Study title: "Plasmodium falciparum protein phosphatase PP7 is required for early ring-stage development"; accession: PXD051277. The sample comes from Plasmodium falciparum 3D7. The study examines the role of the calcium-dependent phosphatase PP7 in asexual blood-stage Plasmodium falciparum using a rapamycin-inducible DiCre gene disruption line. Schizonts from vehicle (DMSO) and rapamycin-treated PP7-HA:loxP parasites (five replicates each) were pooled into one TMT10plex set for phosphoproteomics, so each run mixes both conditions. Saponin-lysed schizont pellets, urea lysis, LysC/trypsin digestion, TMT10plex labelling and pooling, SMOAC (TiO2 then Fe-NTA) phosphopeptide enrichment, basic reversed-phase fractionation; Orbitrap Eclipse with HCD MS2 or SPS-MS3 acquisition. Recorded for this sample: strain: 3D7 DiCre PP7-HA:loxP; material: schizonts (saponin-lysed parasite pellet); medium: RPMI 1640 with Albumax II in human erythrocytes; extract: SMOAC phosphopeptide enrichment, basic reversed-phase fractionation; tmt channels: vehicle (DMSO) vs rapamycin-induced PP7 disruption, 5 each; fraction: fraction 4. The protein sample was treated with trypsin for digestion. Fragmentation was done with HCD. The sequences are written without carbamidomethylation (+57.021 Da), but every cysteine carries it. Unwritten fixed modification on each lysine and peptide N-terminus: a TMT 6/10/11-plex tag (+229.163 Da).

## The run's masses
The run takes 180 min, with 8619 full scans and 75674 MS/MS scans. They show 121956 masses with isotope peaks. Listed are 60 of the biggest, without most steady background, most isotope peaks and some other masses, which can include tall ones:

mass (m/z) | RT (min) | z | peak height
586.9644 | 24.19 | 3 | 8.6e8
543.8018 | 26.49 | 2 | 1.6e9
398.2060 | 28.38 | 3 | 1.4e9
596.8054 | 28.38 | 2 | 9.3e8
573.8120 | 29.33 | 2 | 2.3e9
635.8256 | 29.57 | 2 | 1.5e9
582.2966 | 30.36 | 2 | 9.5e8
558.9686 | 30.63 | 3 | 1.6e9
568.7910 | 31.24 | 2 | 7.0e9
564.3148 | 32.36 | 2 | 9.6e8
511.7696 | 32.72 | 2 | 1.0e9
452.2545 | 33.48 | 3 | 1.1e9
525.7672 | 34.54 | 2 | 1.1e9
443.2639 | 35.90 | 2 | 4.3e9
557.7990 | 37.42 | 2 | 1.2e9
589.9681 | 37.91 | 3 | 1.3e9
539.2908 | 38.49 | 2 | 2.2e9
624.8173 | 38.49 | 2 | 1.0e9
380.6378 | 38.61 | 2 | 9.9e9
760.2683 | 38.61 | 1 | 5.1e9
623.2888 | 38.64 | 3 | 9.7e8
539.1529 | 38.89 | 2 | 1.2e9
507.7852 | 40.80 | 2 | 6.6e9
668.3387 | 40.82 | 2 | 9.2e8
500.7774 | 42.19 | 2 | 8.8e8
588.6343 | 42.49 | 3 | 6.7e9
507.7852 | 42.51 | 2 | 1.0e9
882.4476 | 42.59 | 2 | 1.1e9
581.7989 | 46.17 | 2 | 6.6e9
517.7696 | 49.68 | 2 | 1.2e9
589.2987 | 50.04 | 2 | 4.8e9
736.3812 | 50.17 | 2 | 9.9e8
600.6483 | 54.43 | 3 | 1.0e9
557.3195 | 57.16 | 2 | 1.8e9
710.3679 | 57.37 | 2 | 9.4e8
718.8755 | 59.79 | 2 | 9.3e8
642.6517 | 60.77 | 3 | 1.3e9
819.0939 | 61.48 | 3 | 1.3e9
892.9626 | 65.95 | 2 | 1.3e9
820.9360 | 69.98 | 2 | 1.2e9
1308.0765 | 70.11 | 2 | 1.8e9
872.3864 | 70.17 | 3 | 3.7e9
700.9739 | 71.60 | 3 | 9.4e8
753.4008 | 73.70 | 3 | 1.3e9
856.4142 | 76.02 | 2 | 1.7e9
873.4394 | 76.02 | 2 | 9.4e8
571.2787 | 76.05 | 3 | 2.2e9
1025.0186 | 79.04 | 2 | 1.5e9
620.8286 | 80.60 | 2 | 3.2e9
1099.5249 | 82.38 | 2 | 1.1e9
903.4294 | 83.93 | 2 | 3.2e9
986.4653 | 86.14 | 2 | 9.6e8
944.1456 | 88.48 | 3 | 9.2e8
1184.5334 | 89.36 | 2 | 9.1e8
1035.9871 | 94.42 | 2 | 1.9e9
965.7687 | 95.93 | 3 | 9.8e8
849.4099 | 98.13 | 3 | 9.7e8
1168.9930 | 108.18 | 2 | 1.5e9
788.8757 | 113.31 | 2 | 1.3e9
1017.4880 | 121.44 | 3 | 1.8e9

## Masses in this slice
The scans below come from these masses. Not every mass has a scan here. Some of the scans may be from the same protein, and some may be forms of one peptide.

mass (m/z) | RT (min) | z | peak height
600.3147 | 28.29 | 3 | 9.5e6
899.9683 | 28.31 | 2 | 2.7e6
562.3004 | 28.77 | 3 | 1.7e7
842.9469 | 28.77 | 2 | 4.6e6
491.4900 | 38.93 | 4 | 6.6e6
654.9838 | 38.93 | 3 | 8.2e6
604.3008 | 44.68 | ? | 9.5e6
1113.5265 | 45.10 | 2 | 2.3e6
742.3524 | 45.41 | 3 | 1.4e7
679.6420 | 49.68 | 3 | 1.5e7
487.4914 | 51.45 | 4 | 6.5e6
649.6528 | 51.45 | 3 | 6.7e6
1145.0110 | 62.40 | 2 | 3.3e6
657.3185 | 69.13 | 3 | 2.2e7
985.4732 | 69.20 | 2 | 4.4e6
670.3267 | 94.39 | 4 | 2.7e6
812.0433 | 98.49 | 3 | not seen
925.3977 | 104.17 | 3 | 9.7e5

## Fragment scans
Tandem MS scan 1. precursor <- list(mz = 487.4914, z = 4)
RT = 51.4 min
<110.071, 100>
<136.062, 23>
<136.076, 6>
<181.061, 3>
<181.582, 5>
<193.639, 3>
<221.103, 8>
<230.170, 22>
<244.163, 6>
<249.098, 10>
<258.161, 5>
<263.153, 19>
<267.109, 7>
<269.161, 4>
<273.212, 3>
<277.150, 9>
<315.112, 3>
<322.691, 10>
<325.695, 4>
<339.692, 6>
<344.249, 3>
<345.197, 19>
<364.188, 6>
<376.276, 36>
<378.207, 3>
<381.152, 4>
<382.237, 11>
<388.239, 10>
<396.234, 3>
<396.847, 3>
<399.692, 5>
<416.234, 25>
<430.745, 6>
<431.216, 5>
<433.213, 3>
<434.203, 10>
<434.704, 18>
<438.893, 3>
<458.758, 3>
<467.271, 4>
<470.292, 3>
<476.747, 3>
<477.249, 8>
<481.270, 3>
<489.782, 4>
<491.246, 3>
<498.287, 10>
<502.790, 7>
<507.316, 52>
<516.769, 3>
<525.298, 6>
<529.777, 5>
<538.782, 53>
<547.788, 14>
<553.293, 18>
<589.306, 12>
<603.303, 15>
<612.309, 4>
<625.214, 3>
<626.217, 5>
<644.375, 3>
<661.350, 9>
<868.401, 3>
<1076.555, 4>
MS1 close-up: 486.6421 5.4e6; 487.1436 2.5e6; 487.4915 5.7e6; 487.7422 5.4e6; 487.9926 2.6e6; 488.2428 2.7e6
Fragment assignments:
376.276: y1+
507.316: y2+
644.375: y3+
322.691: y3++
193.639: b1++
258.161: b2++
339.692: b3++
396.234: b4++
378.207: y4-H2O++
498.287: b2-NH3+
661.350: b3-NH3+
430.745: b5-H3PO4++
481.270: b6-H3PO4++
1076.555: b7-H3PO4+
538.782: b7-H3PO4++
603.303: b8-H3PO4++
249.098: EH-H2O internal
267.109: EH internal
110.071: immonium H
136.076: immonium Y
230.170: intact tag
Match: REYIS[+79.9663]TDEHMK
Confidence: highly likely
Close rivals: REYIST[+79.9663]DEHMK (less likely)
The peaks do not settle the modification site.

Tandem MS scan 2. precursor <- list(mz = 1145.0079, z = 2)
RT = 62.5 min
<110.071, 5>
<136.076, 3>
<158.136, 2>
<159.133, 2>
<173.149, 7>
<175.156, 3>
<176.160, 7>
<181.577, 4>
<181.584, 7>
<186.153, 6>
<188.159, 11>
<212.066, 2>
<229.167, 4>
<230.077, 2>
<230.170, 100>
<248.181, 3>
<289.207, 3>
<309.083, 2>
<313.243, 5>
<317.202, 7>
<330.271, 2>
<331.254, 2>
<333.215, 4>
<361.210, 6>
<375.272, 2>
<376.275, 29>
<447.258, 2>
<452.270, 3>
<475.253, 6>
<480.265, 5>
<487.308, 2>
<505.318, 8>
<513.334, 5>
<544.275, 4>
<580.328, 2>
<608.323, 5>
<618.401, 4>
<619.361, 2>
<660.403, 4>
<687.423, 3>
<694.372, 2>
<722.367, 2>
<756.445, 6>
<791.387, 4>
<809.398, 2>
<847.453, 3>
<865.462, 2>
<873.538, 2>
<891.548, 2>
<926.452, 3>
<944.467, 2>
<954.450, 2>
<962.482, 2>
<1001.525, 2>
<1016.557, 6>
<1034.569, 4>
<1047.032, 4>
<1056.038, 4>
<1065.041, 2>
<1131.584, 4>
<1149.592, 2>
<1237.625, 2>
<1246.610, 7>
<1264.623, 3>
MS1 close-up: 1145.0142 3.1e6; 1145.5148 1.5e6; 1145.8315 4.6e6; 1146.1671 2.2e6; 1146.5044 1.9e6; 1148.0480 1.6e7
Fragment assignments:
376.275: y1+
505.318: y2+
618.401: y3+
361.210: b1+
475.253: b2+
487.308: y2-H2O+
687.423: y4-H3PO4+
847.453: y5-H3PO4+
962.482: y6-H3PO4+
544.275: b3-H3PO4+
1016.557: b5-H3PO4+
1131.584: b6-H3PO4+
1246.610: b7-H3PO4+
333.215: a1+
447.258: a2+
230.170: intact tag
Match: MNS[+79.9663]KDDDCS[+79.9663]IEK
Confidence: almost certain

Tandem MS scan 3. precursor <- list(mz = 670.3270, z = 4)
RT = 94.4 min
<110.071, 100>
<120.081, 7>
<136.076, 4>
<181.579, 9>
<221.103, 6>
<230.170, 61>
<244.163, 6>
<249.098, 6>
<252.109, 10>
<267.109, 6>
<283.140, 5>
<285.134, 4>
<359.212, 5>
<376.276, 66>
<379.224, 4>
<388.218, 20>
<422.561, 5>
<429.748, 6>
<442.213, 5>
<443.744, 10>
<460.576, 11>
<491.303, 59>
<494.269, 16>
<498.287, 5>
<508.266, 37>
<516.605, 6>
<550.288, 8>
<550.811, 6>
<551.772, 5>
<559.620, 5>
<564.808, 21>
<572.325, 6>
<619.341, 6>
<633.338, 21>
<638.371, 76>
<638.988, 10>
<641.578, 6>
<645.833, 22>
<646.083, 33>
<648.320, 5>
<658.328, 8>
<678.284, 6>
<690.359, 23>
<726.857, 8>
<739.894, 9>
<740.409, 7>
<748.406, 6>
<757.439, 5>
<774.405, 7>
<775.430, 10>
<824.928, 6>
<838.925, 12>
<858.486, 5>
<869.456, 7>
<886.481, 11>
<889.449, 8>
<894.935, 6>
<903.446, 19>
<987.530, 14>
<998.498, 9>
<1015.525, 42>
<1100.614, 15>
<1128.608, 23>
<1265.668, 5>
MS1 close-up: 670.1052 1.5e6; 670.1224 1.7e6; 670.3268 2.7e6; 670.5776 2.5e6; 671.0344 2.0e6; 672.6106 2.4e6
Fragment assignments:
376.276: y1+
491.303: y2+
638.371: y3+
775.430: y4+
388.218: y4++
757.439: b4+
379.224: b4++
886.481: b5+
443.744: b5++
1015.525: b6+
508.266: b6++
1128.608: b7+
564.808: b7++
1265.668: b8+
633.338: b8++
422.561: b8+++
690.359: b9++
460.576: b9+++
739.894: b10++
551.772: y7-H3PO4++
658.328: y9-H3PO4++
726.857: y10-H3PO4++
498.287: b2-NH3+
740.409: b4-NH3+
869.456: b5-NH3+
998.498: b6-NH3+
774.405: b11-H3PO4++
838.925: b12-H3PO4++
903.446: b13-H3PO4++
858.486: a5+
987.530: a6+
1100.614: a7+
645.833: precursor-H3PO4++++
249.098: EH-H2O internal
252.109: HN internal
267.109: EH internal
285.134: HF internal
110.071: immonium H
120.081: immonium F
230.170: intact tag
646.083: precursor-H3PO4++++ isotope
Match: RELEEEIHNVS[+79.9663]EEHFDK
Confidence: almost certain

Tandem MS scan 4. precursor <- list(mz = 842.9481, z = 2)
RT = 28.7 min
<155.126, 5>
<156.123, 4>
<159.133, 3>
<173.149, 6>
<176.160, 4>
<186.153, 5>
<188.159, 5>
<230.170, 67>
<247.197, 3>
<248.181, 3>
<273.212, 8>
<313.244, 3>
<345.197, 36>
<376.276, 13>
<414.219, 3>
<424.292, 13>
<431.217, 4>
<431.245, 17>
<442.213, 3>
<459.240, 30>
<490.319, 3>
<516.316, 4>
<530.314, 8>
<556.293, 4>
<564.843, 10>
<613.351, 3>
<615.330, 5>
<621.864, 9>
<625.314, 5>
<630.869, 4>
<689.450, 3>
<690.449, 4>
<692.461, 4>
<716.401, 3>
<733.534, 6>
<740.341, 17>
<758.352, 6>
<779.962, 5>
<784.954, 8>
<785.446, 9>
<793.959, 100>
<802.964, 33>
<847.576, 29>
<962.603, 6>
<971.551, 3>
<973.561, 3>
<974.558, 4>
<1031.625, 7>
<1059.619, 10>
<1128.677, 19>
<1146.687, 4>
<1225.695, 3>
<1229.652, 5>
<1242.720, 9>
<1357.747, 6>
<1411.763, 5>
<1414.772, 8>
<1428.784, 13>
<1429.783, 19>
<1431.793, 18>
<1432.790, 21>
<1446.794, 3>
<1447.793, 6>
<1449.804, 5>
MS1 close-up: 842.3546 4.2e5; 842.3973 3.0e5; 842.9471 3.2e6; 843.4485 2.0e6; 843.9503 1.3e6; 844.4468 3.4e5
Fragment assignments:
376.276: y1+
733.534: y2+
847.576: y3+
962.603: y4+
345.197: b1+
459.240: b2+
556.293: b3+
1031.625: y5-H3PO4+
516.316: y5-H3PO4++
1128.677: y6-H3PO4+
564.843: y6-H3PO4++
1242.720: y7-H3PO4+
621.864: y7-H3PO4++
442.213: b2-NH3+
625.314: b4-H3PO4+
740.341: b5-H3PO4+
431.245: a2+
793.959: precursor-H3PO4++
230.170: intact tag
Match: DNPS[+79.9663]DNKK
Confidence: almost certain

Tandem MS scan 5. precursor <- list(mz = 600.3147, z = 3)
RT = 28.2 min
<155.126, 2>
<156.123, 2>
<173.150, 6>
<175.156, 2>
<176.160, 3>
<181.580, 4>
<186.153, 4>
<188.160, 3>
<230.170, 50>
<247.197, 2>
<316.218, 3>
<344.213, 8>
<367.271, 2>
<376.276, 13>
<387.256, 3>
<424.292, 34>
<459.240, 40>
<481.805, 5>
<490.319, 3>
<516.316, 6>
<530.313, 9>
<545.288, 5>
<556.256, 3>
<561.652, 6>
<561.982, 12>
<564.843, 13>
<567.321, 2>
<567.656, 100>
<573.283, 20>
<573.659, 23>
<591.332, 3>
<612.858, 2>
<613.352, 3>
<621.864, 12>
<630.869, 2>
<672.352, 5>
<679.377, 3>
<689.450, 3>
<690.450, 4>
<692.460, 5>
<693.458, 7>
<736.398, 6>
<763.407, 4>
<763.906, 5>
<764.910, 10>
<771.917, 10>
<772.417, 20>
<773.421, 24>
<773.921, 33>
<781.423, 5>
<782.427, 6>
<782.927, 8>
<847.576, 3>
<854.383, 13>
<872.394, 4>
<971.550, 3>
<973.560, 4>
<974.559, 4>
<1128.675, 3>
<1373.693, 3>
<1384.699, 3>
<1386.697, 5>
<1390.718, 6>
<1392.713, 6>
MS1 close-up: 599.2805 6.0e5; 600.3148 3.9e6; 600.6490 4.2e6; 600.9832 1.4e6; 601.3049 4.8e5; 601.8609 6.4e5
Compared with scan 4, the neutral mass is about 114.04 Da heavier. Shared peaks include scan 4's y1+ and y3+. Shifted by that mass: scan 4's b1+ to 459.240 (b2+ here), b2+ to 573.283 (b3+ here).
Fragment assignments:
376.276: y1+
367.271: y2++
847.576: y3+
424.292: y3++
481.805: y4++
344.213: b1+
459.240: b2+
573.283: b3+
516.316: y5-H3PO4++
1128.675: y6-H3PO4+
564.843: y6-H3PO4++
621.864: y7-H3PO4++
679.377: y8-H3PO4++
556.256: b3-NH3+
854.383: b6-H3PO4+
316.218: a1+
545.288: a3+
567.656: precursor-H3PO4+++
230.170: intact tag
Match: NDNPS[+79.9663]DNKK
Confidence: almost certain

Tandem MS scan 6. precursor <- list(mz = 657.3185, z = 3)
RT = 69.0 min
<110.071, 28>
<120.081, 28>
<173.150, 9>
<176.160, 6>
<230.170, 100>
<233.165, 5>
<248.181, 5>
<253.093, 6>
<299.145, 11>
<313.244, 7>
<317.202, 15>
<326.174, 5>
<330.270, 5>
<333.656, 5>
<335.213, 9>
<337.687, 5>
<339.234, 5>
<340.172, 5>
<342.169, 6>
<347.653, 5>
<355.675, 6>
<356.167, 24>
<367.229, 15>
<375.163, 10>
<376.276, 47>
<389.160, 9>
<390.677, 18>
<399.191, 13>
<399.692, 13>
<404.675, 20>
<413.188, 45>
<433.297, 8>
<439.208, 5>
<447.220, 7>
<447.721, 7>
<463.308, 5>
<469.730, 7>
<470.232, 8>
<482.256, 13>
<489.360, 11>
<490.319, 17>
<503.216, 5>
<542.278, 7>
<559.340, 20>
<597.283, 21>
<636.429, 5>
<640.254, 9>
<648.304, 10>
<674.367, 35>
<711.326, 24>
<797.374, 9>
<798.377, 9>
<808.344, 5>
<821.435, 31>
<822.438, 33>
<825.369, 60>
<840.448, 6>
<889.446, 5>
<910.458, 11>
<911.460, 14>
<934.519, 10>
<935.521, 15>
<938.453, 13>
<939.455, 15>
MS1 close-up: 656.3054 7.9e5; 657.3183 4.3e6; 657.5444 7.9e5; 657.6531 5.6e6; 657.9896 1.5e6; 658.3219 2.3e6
Fragment assignments:
376.276: y1+
490.319: y2+
367.229: b1+
482.256: b2+
597.283: b3+
299.145: b3++
711.326: b4+
356.167: b4++
825.369: b5+
413.188: b5++
938.453: b6+
469.730: b6++
559.340: y3-H3PO4+
674.367: y4-H3PO4+
337.687: y4-H3PO4++
821.435: y5-H3PO4+
934.519: y6-H3PO4+
347.653: b4-NH3++
808.344: b5-NH3+
404.675: b5-NH3++
339.234: a1+
797.374: a5+
910.458: a6+
110.071: immonium H
120.081: immonium F
230.170: intact tag
470.232: b6++ isotope
939.455: b6+ isotope
Match: HDDNNIIFDS[+79.9663]NK
Confidence: almost certain

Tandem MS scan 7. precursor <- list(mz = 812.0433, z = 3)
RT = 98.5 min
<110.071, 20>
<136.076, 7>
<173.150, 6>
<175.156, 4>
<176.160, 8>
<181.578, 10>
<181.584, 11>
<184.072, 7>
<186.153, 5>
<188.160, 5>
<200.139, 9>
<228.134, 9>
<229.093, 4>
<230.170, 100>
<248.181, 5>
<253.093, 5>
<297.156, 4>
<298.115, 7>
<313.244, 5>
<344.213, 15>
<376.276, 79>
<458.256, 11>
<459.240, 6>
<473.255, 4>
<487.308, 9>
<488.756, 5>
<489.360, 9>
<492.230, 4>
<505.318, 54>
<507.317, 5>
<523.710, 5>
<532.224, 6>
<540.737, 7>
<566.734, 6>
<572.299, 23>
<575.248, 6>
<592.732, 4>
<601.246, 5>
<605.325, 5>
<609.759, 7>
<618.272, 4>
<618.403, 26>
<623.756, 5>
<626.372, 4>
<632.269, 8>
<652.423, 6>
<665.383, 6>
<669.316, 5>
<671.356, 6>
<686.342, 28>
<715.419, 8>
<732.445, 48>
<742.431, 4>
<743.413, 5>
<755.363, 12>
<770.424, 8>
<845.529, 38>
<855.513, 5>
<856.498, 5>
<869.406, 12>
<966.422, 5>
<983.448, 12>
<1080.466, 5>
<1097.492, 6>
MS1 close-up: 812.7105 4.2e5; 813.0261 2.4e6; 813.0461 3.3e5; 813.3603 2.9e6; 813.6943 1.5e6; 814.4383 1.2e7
Fragment assignments:
376.276: y1+
505.318: y2+
618.403: y3+
732.445: y4+
845.529: y5+
344.213: b1+
458.256: b2+
572.299: b3+
686.342: b4+
487.308: y2-H2O+
715.419: y4-NH3+
669.316: b4-NH3+
755.363: b5-H3PO4+
869.406: b6-H3PO4+
983.448: b7-H3PO4+
1097.492: b8-H3PO4+
200.139: NI-CO internal
228.134: NI internal
229.093: NN internal
230.170: intact tag
Match: NNNNS[+79.9663]NNNS[+79.9663]NIINIEK
Confidence: almost certain

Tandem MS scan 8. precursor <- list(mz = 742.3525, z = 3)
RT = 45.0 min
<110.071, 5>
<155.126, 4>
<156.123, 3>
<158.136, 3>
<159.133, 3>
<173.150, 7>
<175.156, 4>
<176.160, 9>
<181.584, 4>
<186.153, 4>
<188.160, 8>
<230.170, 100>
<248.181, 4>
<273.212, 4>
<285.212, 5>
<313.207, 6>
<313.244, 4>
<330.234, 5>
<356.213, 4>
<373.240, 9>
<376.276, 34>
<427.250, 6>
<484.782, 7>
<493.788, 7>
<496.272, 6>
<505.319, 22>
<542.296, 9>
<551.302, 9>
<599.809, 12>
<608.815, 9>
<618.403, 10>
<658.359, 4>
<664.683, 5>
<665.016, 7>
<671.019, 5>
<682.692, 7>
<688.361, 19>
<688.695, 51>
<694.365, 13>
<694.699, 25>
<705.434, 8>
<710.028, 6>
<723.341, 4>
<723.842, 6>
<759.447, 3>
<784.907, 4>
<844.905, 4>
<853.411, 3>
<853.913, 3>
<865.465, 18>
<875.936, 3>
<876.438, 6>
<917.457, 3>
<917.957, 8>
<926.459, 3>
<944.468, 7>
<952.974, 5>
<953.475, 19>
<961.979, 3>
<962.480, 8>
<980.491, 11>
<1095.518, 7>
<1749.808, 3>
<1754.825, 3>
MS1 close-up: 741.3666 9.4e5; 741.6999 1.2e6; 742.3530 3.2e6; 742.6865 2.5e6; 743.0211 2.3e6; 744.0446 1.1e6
Compared with scan 2, the neutral mass is about 63.97 Da lighter. Shared peaks include scan 2's y1+, y2+ and y3+.
Fragment assignments:
376.276: y1+
505.319: y2+
618.403: y3+
705.434: y4+
865.465: y5+
980.491: y6+
1095.518: y7+
962.480: y6-H2O+
875.936: y11-H3PO4++
427.250: b2-CH4SO+
230.170: intact tag
876.438: y11-H3PO4++ isotope
Match: M[+15.9949]NS[+79.9663]KDDDCSIEK
Confidence: almost certain

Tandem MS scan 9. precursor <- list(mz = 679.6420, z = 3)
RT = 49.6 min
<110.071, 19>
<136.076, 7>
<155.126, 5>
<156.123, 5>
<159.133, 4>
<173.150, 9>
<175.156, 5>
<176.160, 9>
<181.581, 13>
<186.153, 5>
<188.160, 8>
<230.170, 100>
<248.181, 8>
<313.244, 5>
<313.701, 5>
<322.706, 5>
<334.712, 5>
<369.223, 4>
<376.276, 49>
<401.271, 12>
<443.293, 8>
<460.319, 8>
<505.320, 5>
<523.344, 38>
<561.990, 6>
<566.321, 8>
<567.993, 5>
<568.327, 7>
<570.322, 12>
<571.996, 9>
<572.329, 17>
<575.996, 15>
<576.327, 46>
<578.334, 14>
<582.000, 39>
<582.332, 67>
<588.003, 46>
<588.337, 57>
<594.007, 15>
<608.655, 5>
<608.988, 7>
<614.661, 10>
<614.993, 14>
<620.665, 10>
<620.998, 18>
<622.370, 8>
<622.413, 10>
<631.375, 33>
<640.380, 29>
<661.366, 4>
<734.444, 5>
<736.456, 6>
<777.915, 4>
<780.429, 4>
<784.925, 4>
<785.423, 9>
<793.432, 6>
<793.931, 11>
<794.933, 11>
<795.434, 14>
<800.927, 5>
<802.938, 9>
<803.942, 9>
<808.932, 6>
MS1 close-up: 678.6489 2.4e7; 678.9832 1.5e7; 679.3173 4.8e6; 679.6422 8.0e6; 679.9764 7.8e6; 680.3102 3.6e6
Fragment assignments:
376.276: y1+
523.344: y2+
622.413: y3+
736.456: y4+
443.293: b2+
334.712: b4-H3PO4++
230.170: intact tag
Match: GRS[+79.9663]RS[+79.9663]S[+79.9663]SNNVFK
Confidence: less likely
Close rivals: GRS[+79.9663]RSS[+79.9663]S[+79.9663]NNVFK (less likely); GRS[+79.9663]RS[+79.9663]SS[+79.9663]NNVFK (less likely)
The peaks do not settle the modification site.

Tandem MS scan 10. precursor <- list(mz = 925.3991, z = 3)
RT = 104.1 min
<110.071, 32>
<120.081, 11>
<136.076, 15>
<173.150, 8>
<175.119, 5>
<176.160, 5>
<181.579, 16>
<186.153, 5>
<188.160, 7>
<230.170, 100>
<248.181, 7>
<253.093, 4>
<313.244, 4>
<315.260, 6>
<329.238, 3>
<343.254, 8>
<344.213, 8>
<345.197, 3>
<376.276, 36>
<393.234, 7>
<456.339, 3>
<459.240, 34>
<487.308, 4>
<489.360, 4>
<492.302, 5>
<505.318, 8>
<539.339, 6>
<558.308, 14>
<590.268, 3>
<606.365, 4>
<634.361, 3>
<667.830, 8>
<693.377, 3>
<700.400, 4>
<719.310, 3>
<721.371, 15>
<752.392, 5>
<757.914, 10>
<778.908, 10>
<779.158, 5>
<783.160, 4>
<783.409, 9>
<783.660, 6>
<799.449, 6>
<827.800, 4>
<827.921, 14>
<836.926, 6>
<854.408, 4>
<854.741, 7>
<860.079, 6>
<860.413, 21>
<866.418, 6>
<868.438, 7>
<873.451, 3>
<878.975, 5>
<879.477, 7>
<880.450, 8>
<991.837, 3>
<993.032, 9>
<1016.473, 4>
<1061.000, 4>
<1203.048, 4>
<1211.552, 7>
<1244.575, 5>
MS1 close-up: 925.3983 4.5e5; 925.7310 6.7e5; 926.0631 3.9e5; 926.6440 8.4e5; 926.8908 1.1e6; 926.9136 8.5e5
Fragment assignments:
175.119: y1+
253.093: y3++
344.213: b1+
459.240: b2+
558.308: b3+
721.371: b4+
868.438: b5+
1244.575: b8+
693.377: a4+
120.081: immonium F
136.076: immonium Y
230.170: intact tag
Match: NDVYFFNDEKEES[+79.9663]NYS[+79.9663]R
Confidence: less likely
Close rivals: NDVYFFNDEKEES[+79.9663]NY[+79.9663]SR (less likely); NDVYFFNDEKEESNY[+79.9663]S[+79.9663]R (less likely)
The peaks do not settle the modification site.

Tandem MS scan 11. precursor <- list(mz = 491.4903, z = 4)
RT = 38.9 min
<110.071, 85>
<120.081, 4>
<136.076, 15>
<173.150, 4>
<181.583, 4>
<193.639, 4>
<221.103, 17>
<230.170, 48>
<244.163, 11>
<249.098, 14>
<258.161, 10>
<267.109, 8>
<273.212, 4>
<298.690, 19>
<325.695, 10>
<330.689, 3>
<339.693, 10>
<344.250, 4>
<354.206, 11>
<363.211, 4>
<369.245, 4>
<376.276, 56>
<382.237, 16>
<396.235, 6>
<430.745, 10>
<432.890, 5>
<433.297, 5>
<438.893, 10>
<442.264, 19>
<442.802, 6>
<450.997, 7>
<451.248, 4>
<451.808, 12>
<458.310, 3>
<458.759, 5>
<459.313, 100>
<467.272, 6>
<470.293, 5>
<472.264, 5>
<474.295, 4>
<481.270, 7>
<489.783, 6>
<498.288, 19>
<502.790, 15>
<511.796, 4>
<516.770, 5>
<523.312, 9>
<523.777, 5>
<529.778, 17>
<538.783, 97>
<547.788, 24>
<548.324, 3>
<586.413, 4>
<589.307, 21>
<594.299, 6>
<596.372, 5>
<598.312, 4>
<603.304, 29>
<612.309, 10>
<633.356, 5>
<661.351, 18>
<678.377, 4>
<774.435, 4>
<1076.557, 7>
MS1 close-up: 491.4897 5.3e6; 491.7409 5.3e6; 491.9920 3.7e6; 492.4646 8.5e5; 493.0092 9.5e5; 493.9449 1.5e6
Relative to scan 1, the neutral mass is about 16.00 Da heavier. Shared peaks include that scan's b1++, b2++, b3++, b4++ and y1+. Shifted by that mass, divided by the ion's charge: that scan's y2+ to 523.312, y3++ to 330.689.
Fragment assignments:
376.276: y1+
523.312: y2+
330.689: y3++
193.639: b1++
258.161: b2++
678.377: b3+
339.693: b3++
396.235: b4++
459.313: y2-CH4SO+
596.372: y3-CH4SO+
298.690: y3-CH4SO++
594.299: y8-H3PO4++
498.288: b2-NH3+
661.351: b3-NH3+
774.435: b4-NH3+
430.745: b5-H3PO4++
481.270: b6-H3PO4++
1076.557: b7-H3PO4+
538.783: b7-H3PO4++
603.304: b8-H3PO4++
249.098: EH-H2O internal
267.109: EH internal
110.071: immonium H
136.076: immonium Y
230.170: intact tag
Match: REYIS[+79.9663]TDEHM[+15.9949]K
Confidence: highly likely
Close rivals: REYIST[+79.9663]DEHM[+15.9949]K (less likely)
The peaks do not settle the modification site.

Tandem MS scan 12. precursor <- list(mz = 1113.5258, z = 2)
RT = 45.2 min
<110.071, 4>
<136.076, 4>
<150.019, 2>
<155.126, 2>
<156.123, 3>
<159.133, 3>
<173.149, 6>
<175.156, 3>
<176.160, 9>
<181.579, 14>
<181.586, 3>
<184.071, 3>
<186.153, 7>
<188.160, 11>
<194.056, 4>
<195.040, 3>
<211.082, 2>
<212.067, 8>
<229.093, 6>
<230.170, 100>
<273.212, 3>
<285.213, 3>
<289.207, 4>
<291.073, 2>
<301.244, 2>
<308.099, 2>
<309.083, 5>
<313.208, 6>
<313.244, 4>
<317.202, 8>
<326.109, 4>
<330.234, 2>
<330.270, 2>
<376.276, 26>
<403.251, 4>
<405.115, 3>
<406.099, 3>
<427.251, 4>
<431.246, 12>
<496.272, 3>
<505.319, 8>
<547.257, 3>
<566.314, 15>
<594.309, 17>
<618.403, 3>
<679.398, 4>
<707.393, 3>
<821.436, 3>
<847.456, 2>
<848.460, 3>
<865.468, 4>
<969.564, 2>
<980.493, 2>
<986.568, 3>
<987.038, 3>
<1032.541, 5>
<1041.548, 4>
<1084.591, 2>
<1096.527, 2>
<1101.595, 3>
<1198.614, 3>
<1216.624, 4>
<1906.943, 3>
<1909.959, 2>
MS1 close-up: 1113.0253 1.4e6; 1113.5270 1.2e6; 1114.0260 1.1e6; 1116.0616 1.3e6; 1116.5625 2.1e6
Fragment assignments:
376.276: y1+
505.319: y2+
618.403: y3+
865.468: y5+
980.493: y6+
847.456: y5-H2O+
427.251: b2-CH4SO+
230.170: intact tag
848.460: y5-H2O+ isotope
Match: M[+15.9949]NS[+79.9663]KDDDCSIEK at M+1
Confidence: highly likely

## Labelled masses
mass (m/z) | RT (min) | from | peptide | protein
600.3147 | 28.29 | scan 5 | NDNPS[+79.9663]DNKK | GTPase-activating protein, putative (Q8IM43)
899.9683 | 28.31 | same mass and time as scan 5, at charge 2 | NDNPS[+79.9663]DNKK | GTPase-activating protein, putative (Q8IM43)
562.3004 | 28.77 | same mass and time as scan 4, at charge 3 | DNPS[+79.9663]DNKK | GTPase-activating protein, putative (Q8IM43)
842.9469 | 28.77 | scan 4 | DNPS[+79.9663]DNKK | GTPase-activating protein, putative (Q8IM43)
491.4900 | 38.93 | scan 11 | REYIS[+79.9663]TDEHM[+15.9949]K (site uncertain) | GTPase-activating protein, putative (Q8IM43)
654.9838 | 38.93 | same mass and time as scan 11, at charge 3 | REYIS[+79.9663]TDEHM[+15.9949]K (site uncertain) | GTPase-activating protein, putative (Q8IM43)
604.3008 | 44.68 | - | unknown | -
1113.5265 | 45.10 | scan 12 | M[+15.9949]NS[+79.9663]KDDDCSIEK at M+1 | GTPase-activating protein, putative (Q8IM43)
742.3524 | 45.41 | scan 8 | M[+15.9949]NS[+79.9663]KDDDCSIEK | GTPase-activating protein, putative (Q8IM43)
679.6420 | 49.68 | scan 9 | GRS[+79.9663]RS[+79.9663]S[+79.9663]SNNVFK (only a guess) | GTPase-activating protein, putative (Q8IM43), if the peptide is right
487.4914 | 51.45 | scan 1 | REYIS[+79.9663]TDEHMK (site uncertain) | GTPase-activating protein, putative (Q8IM43)
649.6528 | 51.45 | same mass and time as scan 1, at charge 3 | REYIS[+79.9663]TDEHMK (site uncertain) | GTPase-activating protein, putative (Q8IM43)
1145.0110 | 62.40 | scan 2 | MNS[+79.9663]KDDDCS[+79.9663]IEK | GTPase-activating protein, putative (Q8IM43)
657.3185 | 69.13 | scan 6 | HDDNNIIFDS[+79.9663]NK | GTPase-activating protein, putative (Q8IM43)
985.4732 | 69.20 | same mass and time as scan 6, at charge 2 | HDDNNIIFDS[+79.9663]NK | GTPase-activating protein, putative (Q8IM43)
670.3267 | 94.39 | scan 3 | RELEEEIHNVS[+79.9663]EEHFDK | GTPase-activating protein, putative (Q8IM43)
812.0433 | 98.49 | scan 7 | NNNNS[+79.9663]NNNS[+79.9663]NIINIEK | GTPase-activating protein, putative (Q8IM43)
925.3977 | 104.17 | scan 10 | NDVYFFNDEKEES[+79.9663]NYS[+79.9663]R (site uncertain) | GTPase-activating protein, putative (Q8IM43)

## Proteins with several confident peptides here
- Scans 1, 2, 3, 4, 5, 6, 7, 8, 10, 11 and 12: 8 peptides of GTPase-activating protein, putative (PF3D7_1405100, Q8IM43). These scans cover residues 255-265, 431-447, 522-554, 695-706, 743-751 and 1146-1157 of its 1157 residues. Scan 9 may belong here too.